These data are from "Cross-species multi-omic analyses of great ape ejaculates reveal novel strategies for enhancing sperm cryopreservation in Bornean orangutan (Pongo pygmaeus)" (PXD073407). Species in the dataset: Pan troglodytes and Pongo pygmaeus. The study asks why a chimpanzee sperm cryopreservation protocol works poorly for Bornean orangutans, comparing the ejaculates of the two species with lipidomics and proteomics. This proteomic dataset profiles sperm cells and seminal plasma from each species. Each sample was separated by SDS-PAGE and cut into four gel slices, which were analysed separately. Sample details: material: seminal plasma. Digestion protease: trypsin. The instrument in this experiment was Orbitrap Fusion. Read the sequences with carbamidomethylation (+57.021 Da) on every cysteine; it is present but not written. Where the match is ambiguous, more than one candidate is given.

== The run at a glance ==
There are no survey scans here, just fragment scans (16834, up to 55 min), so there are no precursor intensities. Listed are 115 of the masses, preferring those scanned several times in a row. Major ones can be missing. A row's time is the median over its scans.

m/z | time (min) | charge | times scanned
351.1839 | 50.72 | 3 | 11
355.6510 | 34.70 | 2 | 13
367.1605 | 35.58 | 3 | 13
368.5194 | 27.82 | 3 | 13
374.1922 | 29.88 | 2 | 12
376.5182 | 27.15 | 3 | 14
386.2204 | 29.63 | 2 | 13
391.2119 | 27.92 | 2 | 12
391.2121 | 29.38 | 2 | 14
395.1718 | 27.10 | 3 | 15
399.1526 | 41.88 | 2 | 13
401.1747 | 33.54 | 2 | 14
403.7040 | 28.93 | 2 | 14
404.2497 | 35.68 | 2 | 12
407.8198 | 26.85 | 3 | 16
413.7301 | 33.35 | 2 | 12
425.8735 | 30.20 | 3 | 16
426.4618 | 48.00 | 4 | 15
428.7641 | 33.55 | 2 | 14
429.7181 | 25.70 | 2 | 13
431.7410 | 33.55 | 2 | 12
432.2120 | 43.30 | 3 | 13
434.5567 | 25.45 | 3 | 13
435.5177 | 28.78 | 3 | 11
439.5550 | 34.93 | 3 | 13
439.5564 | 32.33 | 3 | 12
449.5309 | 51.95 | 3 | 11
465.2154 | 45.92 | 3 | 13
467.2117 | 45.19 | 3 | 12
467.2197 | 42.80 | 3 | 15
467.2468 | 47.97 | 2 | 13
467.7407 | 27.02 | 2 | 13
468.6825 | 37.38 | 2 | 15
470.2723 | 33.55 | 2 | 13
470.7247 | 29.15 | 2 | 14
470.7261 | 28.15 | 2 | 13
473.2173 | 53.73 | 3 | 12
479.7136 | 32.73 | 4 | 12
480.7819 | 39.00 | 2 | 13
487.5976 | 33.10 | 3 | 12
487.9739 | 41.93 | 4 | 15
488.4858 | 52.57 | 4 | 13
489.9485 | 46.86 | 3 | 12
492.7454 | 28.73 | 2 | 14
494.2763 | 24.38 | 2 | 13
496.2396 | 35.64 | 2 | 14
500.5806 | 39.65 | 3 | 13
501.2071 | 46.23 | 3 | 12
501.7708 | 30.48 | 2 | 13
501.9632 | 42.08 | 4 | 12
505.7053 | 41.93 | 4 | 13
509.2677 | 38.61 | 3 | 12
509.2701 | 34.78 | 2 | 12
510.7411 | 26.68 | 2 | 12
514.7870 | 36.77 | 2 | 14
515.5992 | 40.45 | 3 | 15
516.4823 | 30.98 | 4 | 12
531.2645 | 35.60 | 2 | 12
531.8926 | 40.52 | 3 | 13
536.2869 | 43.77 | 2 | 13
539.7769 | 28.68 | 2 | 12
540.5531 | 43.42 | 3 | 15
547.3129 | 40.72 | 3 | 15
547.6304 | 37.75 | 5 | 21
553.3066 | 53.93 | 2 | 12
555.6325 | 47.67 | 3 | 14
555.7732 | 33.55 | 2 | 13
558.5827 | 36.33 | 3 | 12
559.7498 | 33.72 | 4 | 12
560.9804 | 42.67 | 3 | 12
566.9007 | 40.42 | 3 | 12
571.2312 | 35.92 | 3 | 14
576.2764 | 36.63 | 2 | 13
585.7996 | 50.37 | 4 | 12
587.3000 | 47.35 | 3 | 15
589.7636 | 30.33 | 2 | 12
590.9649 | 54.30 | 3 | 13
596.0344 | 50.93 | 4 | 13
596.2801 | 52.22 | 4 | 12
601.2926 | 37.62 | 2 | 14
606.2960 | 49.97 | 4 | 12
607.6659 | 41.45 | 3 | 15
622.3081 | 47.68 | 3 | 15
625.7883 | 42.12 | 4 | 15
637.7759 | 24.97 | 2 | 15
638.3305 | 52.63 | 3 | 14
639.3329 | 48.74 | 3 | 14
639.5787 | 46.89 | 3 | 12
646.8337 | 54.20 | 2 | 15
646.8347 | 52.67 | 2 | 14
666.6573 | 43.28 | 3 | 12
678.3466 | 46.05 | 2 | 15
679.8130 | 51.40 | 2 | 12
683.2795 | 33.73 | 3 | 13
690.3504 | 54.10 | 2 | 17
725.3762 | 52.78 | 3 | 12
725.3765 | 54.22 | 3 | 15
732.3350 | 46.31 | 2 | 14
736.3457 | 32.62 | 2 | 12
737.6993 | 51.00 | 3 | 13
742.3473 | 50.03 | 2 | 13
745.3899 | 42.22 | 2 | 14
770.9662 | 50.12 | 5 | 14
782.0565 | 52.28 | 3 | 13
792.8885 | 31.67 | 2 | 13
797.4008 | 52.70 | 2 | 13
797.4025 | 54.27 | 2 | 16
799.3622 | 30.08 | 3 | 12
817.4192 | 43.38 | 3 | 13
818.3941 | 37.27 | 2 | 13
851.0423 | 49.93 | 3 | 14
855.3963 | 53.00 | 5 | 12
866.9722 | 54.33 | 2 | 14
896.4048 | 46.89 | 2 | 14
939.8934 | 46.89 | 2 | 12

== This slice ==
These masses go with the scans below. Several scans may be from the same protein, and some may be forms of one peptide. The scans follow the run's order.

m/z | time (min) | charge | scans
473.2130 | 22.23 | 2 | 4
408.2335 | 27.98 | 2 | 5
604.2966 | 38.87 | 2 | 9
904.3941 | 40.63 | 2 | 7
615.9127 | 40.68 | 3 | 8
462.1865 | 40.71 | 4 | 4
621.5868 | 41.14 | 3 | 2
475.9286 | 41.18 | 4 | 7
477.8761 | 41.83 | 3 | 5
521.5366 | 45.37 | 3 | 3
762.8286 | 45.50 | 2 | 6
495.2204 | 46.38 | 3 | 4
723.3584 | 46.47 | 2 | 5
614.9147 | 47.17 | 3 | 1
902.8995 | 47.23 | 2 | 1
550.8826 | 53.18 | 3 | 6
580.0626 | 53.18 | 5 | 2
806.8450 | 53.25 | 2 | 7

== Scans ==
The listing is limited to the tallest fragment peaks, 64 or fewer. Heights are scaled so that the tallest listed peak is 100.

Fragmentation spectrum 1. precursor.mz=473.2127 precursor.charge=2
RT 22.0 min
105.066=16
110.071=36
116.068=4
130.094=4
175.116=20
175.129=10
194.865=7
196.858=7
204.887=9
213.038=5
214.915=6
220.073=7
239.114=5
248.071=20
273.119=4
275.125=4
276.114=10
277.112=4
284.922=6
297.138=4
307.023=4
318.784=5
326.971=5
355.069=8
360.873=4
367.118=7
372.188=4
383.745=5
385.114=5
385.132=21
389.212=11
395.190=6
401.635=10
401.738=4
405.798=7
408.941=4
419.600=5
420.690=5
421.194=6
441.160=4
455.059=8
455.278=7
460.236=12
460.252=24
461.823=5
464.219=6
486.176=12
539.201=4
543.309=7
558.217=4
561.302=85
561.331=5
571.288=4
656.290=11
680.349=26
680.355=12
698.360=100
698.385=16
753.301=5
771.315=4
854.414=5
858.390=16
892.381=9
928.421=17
Fragment matches:
110.07 → immonium H
175.12 → y1
220.07 → a2
239.11 → internal HT
248.07 → b2
273.12 → y2-NH3
367.12 → b3-H2O
372.19 → y3-NH3
385.13 → b3
389.21 → y3
420.69 → y7-H2O++
460.25 → y4
486.18 → b4
539.20 → b5-H2O
561.30 → y5
656.29 → b6
680.35 → y6-H2O
698.36 → y6
753.30 → b7-H2O
771.32 → b7
858.39 → y7
Proposed peptide: SCHTAVDR (high)
Source protein: Lactotransferrin (CK820_G0005229, A0A2J8PAE9)

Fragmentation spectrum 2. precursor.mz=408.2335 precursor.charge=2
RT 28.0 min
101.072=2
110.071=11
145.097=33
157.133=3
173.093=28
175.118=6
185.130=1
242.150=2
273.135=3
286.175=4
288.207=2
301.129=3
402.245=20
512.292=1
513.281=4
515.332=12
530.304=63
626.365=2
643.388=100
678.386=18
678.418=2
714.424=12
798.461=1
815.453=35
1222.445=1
Fragment matches:
101.07 → immonium Q
145.10 → a2
157.13 → internal AI-CO
173.09 → b2
175.12 → y1
185.13 → internal AI
242.15 → internal IQ
286.18 → b3
402.25 → y3
512.29 → y4-H2O
513.28 → y4-NH3
530.30 → y4
626.37 → y5-NH3
643.39 → y5
714.42 → y6
Proposed peptide: TAIQNLR (medium); else TALQNLR (very low)
Mass alone cannot separate the I and L versions.
Source protein: Lactotransferrin (CK820_G0005229, A0A2J8PAE9)

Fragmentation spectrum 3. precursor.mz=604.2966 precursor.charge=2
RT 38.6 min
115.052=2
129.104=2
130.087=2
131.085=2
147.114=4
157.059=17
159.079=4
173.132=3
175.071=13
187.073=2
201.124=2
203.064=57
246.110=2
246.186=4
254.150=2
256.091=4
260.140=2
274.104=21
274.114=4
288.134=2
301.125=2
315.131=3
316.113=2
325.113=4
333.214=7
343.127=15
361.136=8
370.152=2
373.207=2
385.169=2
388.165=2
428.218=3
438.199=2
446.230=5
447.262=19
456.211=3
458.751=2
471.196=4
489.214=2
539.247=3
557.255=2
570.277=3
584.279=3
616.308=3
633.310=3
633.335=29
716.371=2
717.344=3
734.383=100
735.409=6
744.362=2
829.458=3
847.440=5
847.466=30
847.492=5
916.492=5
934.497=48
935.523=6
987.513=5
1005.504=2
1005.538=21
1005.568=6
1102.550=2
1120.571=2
Fragment matches:
130.09 → y1-NH3
147.11 → y1
175.07 → a2
187.07 → internal DA
201.12 → internal SL
203.06 → b2
246.11 → a3
246.19 → y2
256.09 → b3-H2O
260.14 → internal TW-CO
274.10 → b3
288.13 → internal TW
333.21 → y3
343.13 → b4-H2O
361.14 → b4
370.15 → internal WNS-H2O
373.21 → internal ASLT
388.17 → internal WNS
447.26 → y4
456.21 → b5-H2O
458.75 → y8-H2O++
557.26 → b6-H2O
616.31 → y5-NH3
633.34 → y5
716.37 → y6-H2O
717.34 → y6-NH3
734.38 → y6
829.46 → y7-H2O
847.47 → y7
916.49 → y8-H2O
934.50 → y8
987.51 → y9-H2O
1005.54 → y9
1102.55 → y10-H2O
1120.57 → y10
Proposed peptide: SDASLTWNSVK (high)
Source protein: Lactotransferrin (CK820_G0005229, A0A2J8PAE9)

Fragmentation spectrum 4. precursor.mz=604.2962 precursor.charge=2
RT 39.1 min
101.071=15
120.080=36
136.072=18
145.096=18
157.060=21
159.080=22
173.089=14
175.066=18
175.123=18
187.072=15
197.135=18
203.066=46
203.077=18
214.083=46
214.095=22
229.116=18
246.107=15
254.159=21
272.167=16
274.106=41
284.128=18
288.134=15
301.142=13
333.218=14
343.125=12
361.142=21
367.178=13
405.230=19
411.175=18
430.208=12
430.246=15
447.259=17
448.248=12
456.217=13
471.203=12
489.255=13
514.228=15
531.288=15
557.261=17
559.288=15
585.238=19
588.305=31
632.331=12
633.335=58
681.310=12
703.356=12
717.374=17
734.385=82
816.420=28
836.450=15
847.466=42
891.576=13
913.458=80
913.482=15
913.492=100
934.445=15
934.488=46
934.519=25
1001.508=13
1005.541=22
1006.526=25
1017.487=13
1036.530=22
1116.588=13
The same precursor as scan 3. The peaks in common include scan 3's b4, y3, y4, y5, y6, y7, y8 and y9.
Fragment matches:
203.07 → b2
246.11 → a3
274.11 → b3
333.22 → y3
343.13 → b4-H2O
361.14 → b4
447.26 → y4
456.22 → b5-H2O
557.26 → b6-H2O
633.34 → y5
734.39 → y6
847.47 → y7
934.49 → y8
1005.54 → y9
Proposed peptide: SDASLTWNSVK (high)
Source protein: Lactotransferrin (CK820_G0005229, A0A2J8PAE9)

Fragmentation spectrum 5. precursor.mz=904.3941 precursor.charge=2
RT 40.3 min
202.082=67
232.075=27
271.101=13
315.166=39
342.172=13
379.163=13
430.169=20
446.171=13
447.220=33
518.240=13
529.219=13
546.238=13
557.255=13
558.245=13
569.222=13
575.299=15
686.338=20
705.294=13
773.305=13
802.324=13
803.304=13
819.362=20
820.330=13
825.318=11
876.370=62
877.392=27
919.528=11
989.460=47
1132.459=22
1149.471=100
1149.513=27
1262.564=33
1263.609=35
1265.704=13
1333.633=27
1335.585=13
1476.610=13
Fragment matches:
202.08 → b2
232.08 → internal CA
315.17 → b3
430.17 → y8-NH3++
446.17 → internal CIGD
447.22 → y4
518.24 → a5
546.24 → b5
558.25 → y5-NH3
802.32 → b7-NH3
819.36 → b7
876.37 → y8
989.46 → b9
1132.46 → y10-NH3
1149.47 → y10
1262.56 → y11
1476.61 → y13-NH3
Proposed peptide: SNLCALCIGDEQGENK (high)
Source protein: Lactotransferrin (CK820_G0005229, A0A2J8PAE9)

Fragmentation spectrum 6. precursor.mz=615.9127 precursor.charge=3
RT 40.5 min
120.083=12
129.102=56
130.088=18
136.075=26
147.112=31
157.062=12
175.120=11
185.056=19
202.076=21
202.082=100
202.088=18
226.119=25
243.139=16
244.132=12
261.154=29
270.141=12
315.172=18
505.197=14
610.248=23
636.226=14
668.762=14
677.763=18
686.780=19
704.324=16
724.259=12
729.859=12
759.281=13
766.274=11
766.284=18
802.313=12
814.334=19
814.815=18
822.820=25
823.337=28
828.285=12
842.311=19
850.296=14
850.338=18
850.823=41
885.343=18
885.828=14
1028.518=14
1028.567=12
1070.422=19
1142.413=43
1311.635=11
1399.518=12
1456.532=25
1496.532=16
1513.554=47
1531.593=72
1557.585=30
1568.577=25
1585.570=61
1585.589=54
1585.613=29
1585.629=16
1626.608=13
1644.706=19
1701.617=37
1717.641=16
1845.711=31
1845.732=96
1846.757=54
Fragment matches:
129.10 → y1-H2O
130.09 → y1-NH3
147.11 → y1
185.06 → b2-NH3
202.08 → b2
244.13 → y2-NH3
261.15 → y2
315.17 → b3
505.20 → y9-H2O++
610.25 → parent-NH3+++
677.76 → y12-NH3++
704.32 → y6
766.28 → y13++
802.31 → b7-NH3
814.33 → y14-NH3++
1142.41 → b10
1399.52 → b12
1456.53 → b13
1513.55 → y13-H2O
1531.59 → y13
1557.59 → a14
1568.58 → b14-NH3
1585.59 → b14
1845.73 → parent
Proposed peptide: SNLCALCIGDEQGENK and a calcium ion in place of two protons (+37.947 Da), position not fixed by the fragments (low)
Source protein: Lactotransferrin (CK820_G0005229, A0A2J8PAE9), if the peptide is right

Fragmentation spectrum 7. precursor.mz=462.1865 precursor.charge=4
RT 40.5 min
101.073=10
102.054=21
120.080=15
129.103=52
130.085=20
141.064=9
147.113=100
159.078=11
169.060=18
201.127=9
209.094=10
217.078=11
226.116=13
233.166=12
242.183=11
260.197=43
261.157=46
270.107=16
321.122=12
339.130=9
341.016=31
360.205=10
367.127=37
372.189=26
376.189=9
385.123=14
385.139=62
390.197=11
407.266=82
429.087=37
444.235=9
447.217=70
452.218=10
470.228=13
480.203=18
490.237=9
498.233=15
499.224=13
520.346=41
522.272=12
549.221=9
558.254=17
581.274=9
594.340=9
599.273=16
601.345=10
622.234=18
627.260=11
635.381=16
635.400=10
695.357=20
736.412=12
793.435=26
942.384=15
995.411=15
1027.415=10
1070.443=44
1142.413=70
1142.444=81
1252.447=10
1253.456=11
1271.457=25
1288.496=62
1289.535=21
Fragment matches:
102.05 → immonium E
129.10 → y1-H2O
130.09 → y1-NH3
147.11 → y1
261.16 → y2
372.19 → y3-H2O
390.20 → y3
447.22 → y4
558.25 → y5-NH3
1027.42 → y9
1142.41 → b10
1253.46 → b11-H2O
1271.46 → b11
Proposed peptide: SNLCALCIGDEQGENK, carrying a calcium ion in place of two protons (+37.947 Da) at an undetermined site (low)
Source protein: Lactotransferrin (CK820_G0005229, A0A2J8PAE9), if the peptide is right

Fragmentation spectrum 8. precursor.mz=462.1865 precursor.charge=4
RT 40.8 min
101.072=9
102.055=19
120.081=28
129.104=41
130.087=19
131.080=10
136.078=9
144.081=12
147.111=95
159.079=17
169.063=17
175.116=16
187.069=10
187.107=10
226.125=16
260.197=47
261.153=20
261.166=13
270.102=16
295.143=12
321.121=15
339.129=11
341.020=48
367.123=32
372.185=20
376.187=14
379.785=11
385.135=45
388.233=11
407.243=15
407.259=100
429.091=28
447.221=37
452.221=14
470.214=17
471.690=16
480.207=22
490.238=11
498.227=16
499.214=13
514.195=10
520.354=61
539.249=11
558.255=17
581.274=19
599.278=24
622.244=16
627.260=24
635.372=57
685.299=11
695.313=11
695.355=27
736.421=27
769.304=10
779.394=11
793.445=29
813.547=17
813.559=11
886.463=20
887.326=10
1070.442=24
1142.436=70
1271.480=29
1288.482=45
Fragment matches:
102.06 → immonium E
130.09 → y1-NH3
131.08 → y2++
147.11 → y1
261.15 → y2
372.19 → y3-H2O
447.22 → y4
514.20 → y9++
558.26 → y5-NH3
1142.44 → b10
1271.48 → b11
Proposed peptide: SNLCALCIGDEQGENK plus a calcium ion in place of two protons (+37.947 Da), site not determined (low)
Source protein: Lactotransferrin (CK820_G0005229, A0A2J8PAE9), if the peptide is right

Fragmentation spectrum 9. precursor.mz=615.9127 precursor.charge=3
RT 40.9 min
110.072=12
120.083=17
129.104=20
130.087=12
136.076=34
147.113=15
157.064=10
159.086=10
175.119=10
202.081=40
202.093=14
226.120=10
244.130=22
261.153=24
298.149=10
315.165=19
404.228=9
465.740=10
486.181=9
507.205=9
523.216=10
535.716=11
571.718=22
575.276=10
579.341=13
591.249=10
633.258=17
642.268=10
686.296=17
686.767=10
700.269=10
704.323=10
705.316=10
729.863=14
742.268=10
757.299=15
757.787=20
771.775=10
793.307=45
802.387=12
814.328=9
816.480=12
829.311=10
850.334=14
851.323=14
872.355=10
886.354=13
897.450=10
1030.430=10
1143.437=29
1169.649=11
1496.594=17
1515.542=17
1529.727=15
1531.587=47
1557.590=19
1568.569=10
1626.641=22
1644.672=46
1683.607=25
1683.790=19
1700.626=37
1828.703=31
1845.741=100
Fragment matches:
130.09 → y1-NH3
147.11 → y1
202.08 → b2
244.13 → y2-NH3
261.15 → y2
315.17 → b3
575.28 → y5
704.32 → y6
757.30 → y13-H2O++
757.79 → y13-NH3++
814.33 → y14-NH3++
1531.59 → y13
1568.57 → b14-NH3
1626.64 → y14-H2O
1644.67 → y14
1845.74 → parent
Proposed peptide: SNLCALCIGDEQGENK with a potassium ion in place of a proton (+37.956 Da); the site is not settled (low)
Source protein: Lactotransferrin (CK820_G0005229, A0A2J8PAE9), if the peptide is right

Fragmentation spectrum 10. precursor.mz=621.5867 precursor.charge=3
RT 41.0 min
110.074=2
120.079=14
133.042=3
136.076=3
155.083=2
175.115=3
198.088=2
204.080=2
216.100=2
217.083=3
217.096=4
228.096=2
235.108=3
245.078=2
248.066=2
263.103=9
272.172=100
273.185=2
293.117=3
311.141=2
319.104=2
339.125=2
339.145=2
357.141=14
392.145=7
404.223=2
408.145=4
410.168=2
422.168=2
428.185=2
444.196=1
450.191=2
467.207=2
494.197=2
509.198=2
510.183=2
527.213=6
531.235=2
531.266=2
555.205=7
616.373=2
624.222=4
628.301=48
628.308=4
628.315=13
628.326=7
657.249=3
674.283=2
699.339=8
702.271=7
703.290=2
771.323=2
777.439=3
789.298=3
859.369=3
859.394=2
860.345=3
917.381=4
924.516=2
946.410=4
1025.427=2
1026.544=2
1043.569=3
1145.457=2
Fragment matches:
120.08 → immonium F
133.04 → immonium C(cam)
136.08 → immonium Y
155.08 → internal PG
217.08 → internal DE-CO
235.11 → a2
245.08 → internal DE
263.10 → b2
272.17 → y2
311.14 → internal YF
357.14 → internal PGSD
392.15 → b3
527.21 → a4
555.21 → b4
628.31 → y6
674.28 → a5
699.34 → y7
702.27 → b5
789.30 → b6
859.37 → y8
917.38 → b7
946.41 → y9
Proposed peptide: FDEYFSQSCAPGSDPR (high)
Source protein: Lactotransferrin (CK820_G0005229, A0A2J8PAE9)

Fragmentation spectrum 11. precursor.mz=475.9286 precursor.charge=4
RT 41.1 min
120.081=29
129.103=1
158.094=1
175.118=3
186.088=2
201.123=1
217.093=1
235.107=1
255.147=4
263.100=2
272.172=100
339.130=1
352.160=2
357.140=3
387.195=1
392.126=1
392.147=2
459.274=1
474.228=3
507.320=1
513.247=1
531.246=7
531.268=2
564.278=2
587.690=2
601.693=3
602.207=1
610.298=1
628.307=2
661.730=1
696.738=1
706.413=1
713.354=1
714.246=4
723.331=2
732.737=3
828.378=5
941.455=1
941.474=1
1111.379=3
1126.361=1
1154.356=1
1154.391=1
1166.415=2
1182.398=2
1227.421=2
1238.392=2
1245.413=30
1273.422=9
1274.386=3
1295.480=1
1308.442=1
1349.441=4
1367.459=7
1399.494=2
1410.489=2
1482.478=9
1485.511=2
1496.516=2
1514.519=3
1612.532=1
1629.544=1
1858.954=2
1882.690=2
Fragment matches:
120.08 → immonium F
158.09 → y1-NH3
175.12 → y1
235.11 → a2
255.15 → y2-NH3
263.10 → b2
272.17 → y2
357.14 → internal PGSD
387.20 → y3
474.23 → y4
513.25 → y5-H2O
531.25 → y5
610.30 → y6-H2O
628.31 → y6
1245.41 → a10
1273.42 → b10
1410.49 → b12-NH3
1496.52 → b13-H2O
1514.52 → b13
1612.53 → b14-NH3
1629.54 → b14
Proposed peptide: FDEYFSQSCAPGSDPR + a calcium ion in place of two protons (+37.947 Da) (site open) (low)
Source protein: Lactotransferrin (CK820_G0005229, A0A2J8PAE9), if the peptide is right

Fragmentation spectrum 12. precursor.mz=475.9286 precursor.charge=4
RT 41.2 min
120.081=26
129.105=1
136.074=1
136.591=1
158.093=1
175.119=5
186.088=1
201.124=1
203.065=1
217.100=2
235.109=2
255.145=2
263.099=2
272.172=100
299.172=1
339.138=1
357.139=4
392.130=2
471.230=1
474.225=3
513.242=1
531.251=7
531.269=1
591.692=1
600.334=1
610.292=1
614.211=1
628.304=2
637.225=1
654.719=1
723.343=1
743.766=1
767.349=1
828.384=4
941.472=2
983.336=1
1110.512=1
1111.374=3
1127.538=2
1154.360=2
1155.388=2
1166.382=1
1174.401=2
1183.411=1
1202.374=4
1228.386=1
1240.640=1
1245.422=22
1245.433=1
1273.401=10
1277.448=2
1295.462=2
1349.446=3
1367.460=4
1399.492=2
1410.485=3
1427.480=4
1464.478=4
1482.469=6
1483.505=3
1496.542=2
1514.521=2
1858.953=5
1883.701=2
Against scan 10, this peptide measures about 37.95 Da heavier. Recurring here: scan 10's b2, y2 and y6.
Fragment matches:
120.08 → immonium F
136.07 → immonium Y
136.59 → y2++
158.09 → y1-NH3
175.12 → y1
203.07 → internal SD
235.11 → a2
255.15 → y2-NH3
263.10 → b2
272.17 → y2
357.14 → internal PGSD
474.23 → y4
513.24 → y5-H2O
531.25 → y5
610.29 → y6-H2O
628.30 → y6
1202.37 → b9
1245.42 → a10
1273.40 → b10
1399.49 → a12
1410.49 → b12-NH3
1427.48 → b12
1514.52 → b13
Proposed peptide: FDEYFSQSCAPGSDPR with a calcium ion in place of two protons (+37.947 Da); the site is not settled (fairly high)
Source protein: Lactotransferrin (CK820_G0005229, A0A2J8PAE9)

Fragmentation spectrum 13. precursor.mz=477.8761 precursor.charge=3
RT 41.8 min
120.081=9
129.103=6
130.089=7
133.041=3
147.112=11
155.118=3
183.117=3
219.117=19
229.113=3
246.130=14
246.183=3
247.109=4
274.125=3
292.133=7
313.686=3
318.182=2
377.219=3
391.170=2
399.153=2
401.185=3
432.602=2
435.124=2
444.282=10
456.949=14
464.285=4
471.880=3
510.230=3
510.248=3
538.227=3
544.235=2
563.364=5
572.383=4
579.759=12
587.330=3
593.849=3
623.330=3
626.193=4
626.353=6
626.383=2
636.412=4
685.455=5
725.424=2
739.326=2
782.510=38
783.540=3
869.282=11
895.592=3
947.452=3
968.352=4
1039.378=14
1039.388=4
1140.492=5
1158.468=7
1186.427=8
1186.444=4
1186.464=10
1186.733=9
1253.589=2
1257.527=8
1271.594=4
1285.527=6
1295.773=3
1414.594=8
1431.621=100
Fragment matches:
120.08 → immonium F
129.10 → y1-H2O
130.09 → y1-NH3
133.04 → a1
147.11 → y1
246.13 → a2
246.18 → y2
274.13 → b2
318.18 → internal VAF
464.29 → y4
471.88 → parent-H2O+++
544.24 → y10++
563.36 → y5
579.76 → y11++
626.19 → b5
869.28 → b8
968.35 → b9
1039.38 → b10
1140.49 → y11-H2O
1186.44 → b11
1253.59 → y12-H2O
1257.53 → a12
1271.59 → y12
1285.53 → b12
1431.62 → parent
Proposed peptide: CLAENAGDVAFVK, carrying a calcium ion in place of two protons (+37.947 Da) at an undetermined site (fairly high)
Source protein: Lactotransferrin (CK820_G0005229, A0A2J8PAE9)

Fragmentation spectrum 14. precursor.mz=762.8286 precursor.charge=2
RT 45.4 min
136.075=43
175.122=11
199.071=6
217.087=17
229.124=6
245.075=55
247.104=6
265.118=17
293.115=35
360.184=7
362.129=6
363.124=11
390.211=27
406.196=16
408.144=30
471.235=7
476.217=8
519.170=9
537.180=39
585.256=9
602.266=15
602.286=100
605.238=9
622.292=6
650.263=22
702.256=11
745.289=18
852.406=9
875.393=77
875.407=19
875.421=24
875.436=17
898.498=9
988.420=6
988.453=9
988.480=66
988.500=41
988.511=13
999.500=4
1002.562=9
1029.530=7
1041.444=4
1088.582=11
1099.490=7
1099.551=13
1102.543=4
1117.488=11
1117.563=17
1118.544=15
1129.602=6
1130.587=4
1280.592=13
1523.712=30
Fragment matches:
136.08 → immonium Y
175.12 → y1
245.08 → b2
390.21 → y3
406.20 → internal YEL
408.14 → b3
519.17 → b4-H2O
537.18 → b4
585.26 → y5-NH3
602.29 → y5
650.26 → b5
745.29 → y6-NH3
875.41 → y7
988.48 → y8
1280.59 → y10
Proposed peptide: DEYELLCPDNTR (high)
Source protein: Lactotransferrin (CK820_G0005229, A0A2J8PAE9)

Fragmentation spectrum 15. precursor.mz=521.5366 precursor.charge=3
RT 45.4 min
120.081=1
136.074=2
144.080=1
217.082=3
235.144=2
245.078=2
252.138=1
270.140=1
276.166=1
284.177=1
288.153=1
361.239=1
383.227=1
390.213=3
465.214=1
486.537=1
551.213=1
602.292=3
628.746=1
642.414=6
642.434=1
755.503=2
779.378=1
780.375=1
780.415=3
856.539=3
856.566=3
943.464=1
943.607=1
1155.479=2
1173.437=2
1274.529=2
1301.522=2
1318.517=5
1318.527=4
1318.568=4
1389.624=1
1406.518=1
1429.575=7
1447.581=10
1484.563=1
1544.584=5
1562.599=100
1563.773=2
Compared with scan 14, the neutral mass is about 37.95 Da heavier. The peaks in common include scan 14's b2, y3 and y5. Shifted by that mass: that scan's y10 to 1318.53.
Fragment matches:
136.07 → immonium Y
217.08 → a2
245.08 → b2
276.17 → y2
390.21 → y3
602.29 → y5
1155.48 → y9
1301.52 → y10-NH3
1318.53 → y10
1429.58 → y11-H2O
1447.58 → y11
Proposed peptide: DEYELLCPDNTR plus a calcium ion in place of two protons (+37.947 Da), site not determined (fairly high)
Source protein: Lactotransferrin (CK820_G0005229, A0A2J8PAE9)

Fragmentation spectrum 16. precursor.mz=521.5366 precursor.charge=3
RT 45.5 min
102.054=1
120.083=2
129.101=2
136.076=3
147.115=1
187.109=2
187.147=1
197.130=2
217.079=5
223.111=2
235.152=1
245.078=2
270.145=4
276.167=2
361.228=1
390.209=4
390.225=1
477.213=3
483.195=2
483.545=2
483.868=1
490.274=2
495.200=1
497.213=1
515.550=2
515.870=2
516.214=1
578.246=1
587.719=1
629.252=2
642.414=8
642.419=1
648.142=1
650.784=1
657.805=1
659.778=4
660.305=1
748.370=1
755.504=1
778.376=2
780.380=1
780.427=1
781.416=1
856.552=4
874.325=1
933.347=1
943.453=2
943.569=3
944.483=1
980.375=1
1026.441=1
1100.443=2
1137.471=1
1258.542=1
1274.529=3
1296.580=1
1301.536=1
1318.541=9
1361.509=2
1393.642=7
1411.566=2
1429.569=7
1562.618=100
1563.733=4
Same neutral mass and time as scan 15, whose b2, y2, y3 and y10 recur. So this is probably the same peptide, though this scan can't settle it alone.
Fragment matches: no ion series assigned
Proposed peptide: not identified

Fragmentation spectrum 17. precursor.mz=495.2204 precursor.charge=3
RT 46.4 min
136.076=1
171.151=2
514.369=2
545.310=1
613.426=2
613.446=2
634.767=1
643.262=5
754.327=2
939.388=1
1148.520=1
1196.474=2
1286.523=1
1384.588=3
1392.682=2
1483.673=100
Fragment matches:
171.15 → a2
545.31 → y4
634.77 → y10-NH3++
643.26 → y10++
939.39 → b8
1196.47 → b10
1384.59 → y11
1483.67 → parent
Proposed peptide: VVWCAVGEQELR, carrying a calcium ion in place of two protons (+37.947 Da) at an undetermined site (low)
Source protein: Lactotransferrin (CK820_G0005229, A0A2J8PAE9), if the peptide is right

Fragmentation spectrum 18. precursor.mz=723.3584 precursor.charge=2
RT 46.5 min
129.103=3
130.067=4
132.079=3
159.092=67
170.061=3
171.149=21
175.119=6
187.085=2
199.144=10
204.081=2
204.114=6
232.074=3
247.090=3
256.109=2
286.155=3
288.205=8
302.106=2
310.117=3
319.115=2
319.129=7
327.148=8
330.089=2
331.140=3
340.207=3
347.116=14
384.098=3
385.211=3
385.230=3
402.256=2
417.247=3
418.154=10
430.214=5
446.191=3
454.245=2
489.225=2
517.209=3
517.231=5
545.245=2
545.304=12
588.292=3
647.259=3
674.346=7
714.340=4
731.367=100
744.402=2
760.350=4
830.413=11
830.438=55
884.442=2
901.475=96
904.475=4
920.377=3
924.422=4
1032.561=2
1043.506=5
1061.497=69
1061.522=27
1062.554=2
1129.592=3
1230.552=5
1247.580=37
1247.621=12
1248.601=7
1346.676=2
Fragment matches:
159.09 → immonium W
171.15 → a2
175.12 → y1
199.14 → b2
204.08 → internal CA-CO
232.07 → internal CA
286.16 → internal VW
288.21 → y2
347.12 → internal WC
385.23 → b3
417.25 → y3
418.15 → internal WCA
545.25 → b4
545.30 → y4
674.35 → y5
714.34 → y6-NH3
731.37 → y6
830.44 → y7
884.44 → y8-NH3
901.48 → y8
1043.51 → y9-H2O
1061.50 → y9
1230.55 → y10-NH3
1247.58 → y10
1346.68 → y11
Proposed peptide: VVWCAVGEQELR (high)
Source protein: Lactotransferrin (CK820_G0005229, A0A2J8PAE9)

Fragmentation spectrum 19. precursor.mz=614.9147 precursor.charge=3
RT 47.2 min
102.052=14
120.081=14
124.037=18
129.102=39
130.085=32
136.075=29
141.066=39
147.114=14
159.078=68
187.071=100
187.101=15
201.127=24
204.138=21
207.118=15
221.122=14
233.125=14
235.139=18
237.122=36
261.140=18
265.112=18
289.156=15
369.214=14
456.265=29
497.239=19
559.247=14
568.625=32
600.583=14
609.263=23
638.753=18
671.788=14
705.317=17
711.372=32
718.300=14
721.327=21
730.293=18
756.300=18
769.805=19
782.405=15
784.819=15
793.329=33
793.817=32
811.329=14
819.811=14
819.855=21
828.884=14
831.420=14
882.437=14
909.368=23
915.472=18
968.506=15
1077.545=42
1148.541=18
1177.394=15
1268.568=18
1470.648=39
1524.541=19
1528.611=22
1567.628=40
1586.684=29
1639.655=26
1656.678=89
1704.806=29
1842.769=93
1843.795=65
Fragment matches: no ion series assigned
Proposed peptide: unidentified

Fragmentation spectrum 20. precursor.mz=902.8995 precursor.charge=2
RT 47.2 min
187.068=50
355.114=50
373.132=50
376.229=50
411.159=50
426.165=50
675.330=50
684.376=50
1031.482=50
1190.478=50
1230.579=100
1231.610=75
Fragment matches:
187.07 → b2
373.13 → b4
426.17 → b5-H2O
1230.58 → y12
Proposed peptide: GEADAMSLDGGYVYTAGK (low)
Source protein: Lactotransferrin (CK820_G0005229, A0A2J8PAE9), if the peptide is right

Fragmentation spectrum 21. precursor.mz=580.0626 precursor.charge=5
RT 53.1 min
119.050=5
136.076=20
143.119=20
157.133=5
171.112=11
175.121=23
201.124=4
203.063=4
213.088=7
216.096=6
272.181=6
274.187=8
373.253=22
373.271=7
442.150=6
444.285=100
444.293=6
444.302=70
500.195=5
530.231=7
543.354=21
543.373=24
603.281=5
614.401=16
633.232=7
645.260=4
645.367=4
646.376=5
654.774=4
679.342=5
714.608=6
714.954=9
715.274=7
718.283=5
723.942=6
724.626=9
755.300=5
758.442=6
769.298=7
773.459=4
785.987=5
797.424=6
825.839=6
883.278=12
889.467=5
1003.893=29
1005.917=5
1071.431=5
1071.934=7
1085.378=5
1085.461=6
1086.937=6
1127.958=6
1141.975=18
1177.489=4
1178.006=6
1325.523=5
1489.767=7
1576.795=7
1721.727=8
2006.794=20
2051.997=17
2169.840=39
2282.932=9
Fragment matches:
136.08 → immonium Y
175.12 → y1
216.10 → b2
272.18 → y5++
274.19 → y2
373.25 → y3
444.29 → y4
543.35 → y5
614.40 → y6
883.28 → b8
1003.89 → b18++
1141.98 → b20++
1177.49 → b21++
2006.79 → b18
2169.84 → b19
2282.93 → b20
Proposed peptide: SQQSSDPDPNCVDRPVEGYLAVAVVR plus a calcium ion in place of two protons (+37.947 Da), site not determined (low)
Source protein: Lactotransferrin (CK820_G0005229, A0A2J8PAE9), if the peptide is right

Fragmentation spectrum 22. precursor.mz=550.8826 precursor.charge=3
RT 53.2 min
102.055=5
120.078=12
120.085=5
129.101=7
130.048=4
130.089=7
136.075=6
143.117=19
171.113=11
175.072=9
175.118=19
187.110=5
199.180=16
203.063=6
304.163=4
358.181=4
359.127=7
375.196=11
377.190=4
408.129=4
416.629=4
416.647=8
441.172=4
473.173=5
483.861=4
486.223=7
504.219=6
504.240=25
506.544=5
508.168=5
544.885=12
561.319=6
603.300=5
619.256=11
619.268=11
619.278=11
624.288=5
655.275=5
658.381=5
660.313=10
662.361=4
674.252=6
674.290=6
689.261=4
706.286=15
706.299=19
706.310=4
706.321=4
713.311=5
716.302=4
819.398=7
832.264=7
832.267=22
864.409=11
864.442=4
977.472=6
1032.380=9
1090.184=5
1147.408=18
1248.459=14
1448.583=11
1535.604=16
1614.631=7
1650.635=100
Fragment matches:
102.06 → immonium E
120.08 → immonium F
175.07 → a2
175.12 → y1
203.06 → b2
304.16 → y2
375.20 → y3
486.22 → y4-H2O
504.24 → y4
544.89 → parent-H2O+++
619.27 → y5
674.29 → y11++
689.26 → y6-NH3
706.30 → y6
819.40 → y7
832.27 → b7
1032.38 → b9
1147.41 → b10
1248.46 → y10
1448.58 → y12
1535.60 → y13
1650.64 → parent
Proposed peptide: DSTVFEDLSDEAER with a potassium ion in place of a proton (+37.956 Da) (unlocalised) (fairly high)
Source protein: Lactotransferrin (CK820_G0005229, A0A2J8PAE9)

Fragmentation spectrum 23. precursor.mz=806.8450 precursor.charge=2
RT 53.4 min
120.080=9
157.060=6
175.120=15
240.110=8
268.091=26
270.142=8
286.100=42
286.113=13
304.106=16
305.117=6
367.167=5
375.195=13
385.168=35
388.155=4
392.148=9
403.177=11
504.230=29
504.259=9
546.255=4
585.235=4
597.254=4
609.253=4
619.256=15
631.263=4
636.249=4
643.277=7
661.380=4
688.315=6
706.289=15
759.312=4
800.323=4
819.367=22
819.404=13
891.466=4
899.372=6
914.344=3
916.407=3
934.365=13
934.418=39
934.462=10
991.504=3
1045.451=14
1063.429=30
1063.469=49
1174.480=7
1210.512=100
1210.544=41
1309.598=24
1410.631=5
Against scan 22, the neutral mass is about 37.95 Da lighter. The peaks in common include scan 22's y1, y3, y4, y5 and y6. Moved by the same mass: that scan's y10 to 1210.51, y12 to 1410.63.
Fragment matches:
120.08 → immonium F
175.12 → y1
286.10 → b3-H2O
304.11 → b3
375.20 → y3
385.17 → b4-H2O
403.18 → b4
504.23 → y4
597.25 → y10-NH3++
619.26 → y5
706.29 → y6
819.37 → y7
916.41 → y8-H2O
934.42 → y8
1045.45 → y9-H2O
1063.47 → y9
1210.51 → y10
1309.60 → y11
1410.63 → y12
Proposed peptide: DSTVFEDLSDEAER (high)
Source protein: Lactotransferrin (CK820_G0005229, A0A2J8PAE9)

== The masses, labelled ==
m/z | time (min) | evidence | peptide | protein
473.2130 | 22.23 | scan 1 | SCHTAVDR | Lactotransferrin (A0A2J8PAE9)
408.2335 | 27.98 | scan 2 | TAIQNLR (I or L uncertain) | Lactotransferrin (A0A2J8PAE9)
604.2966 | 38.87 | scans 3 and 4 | SDASLTWNSVK | Lactotransferrin (A0A2J8PAE9)
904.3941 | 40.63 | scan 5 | SNLCALCIGDEQGENK | Lactotransferrin (A0A2J8PAE9)
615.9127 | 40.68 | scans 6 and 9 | SNLCALCIGDEQGENK and a calcium ion in place of two protons (+37.947 Da), position not fixed by the fragments (only a guess) | Lactotransferrin (A0A2J8PAE9), if the peptide is right
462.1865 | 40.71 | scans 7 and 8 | SNLCALCIGDEQGENK plus a calcium ion in place of two protons (+37.947 Da), site not determined (only a guess) | Lactotransferrin (A0A2J8PAE9), if the peptide is right
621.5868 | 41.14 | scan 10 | FDEYFSQSCAPGSDPR | Lactotransferrin (A0A2J8PAE9)
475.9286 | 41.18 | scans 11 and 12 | FDEYFSQSCAPGSDPR and a calcium ion in place of two protons (+37.947 Da), position not fixed by the fragments | Lactotransferrin (A0A2J8PAE9)
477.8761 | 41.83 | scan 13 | CLAENAGDVAFVK + a calcium ion in place of two protons (+37.947 Da) (site open) | Lactotransferrin (A0A2J8PAE9)
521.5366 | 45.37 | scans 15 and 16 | DEYELLCPDNTR with a calcium ion in place of two protons (+37.947 Da) (unlocalised) | Lactotransferrin (A0A2J8PAE9)
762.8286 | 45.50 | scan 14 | DEYELLCPDNTR | Lactotransferrin (A0A2J8PAE9)
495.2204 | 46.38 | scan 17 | VVWCAVGEQELR with a calcium ion in place of two protons (+37.947 Da) (unlocalised) (only a guess) | Lactotransferrin (A0A2J8PAE9), if the peptide is right
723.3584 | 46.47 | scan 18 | VVWCAVGEQELR | Lactotransferrin (A0A2J8PAE9)
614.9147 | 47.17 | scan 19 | no label | -
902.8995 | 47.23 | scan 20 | GEADAMSLDGGYVYTAGK (uncertain) | Lactotransferrin (A0A2J8PAE9), if the peptide is right
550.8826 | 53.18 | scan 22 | DSTVFEDLSDEAER, carrying a potassium ion in place of a proton (+37.956 Da) at an undetermined site | Lactotransferrin (A0A2J8PAE9)
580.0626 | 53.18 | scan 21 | SQQSSDPDPNCVDRPVEGYLAVAVVR + a calcium ion in place of two protons (+37.947 Da) (site open) (only a guess) | Lactotransferrin (A0A2J8PAE9), if the peptide is right
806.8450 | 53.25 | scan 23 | DSTVFEDLSDEAER | Lactotransferrin (A0A2J8PAE9)

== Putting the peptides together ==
- Scans 1, 2, 3, 4, 5, 10, 12, 13, 14, 15, 18, 22 and 23: 9 peptides of Lactotransferrin (CK820_G0005229, A0A2J8PAE9). These scans cover residues 242-267, 357-363, 376-387, 475-485, 489-496, 516-547 and 565-577 of its 722 residues. Scans 6, 7, 8, 9, 11, 17, 20 and 21 may belong here too.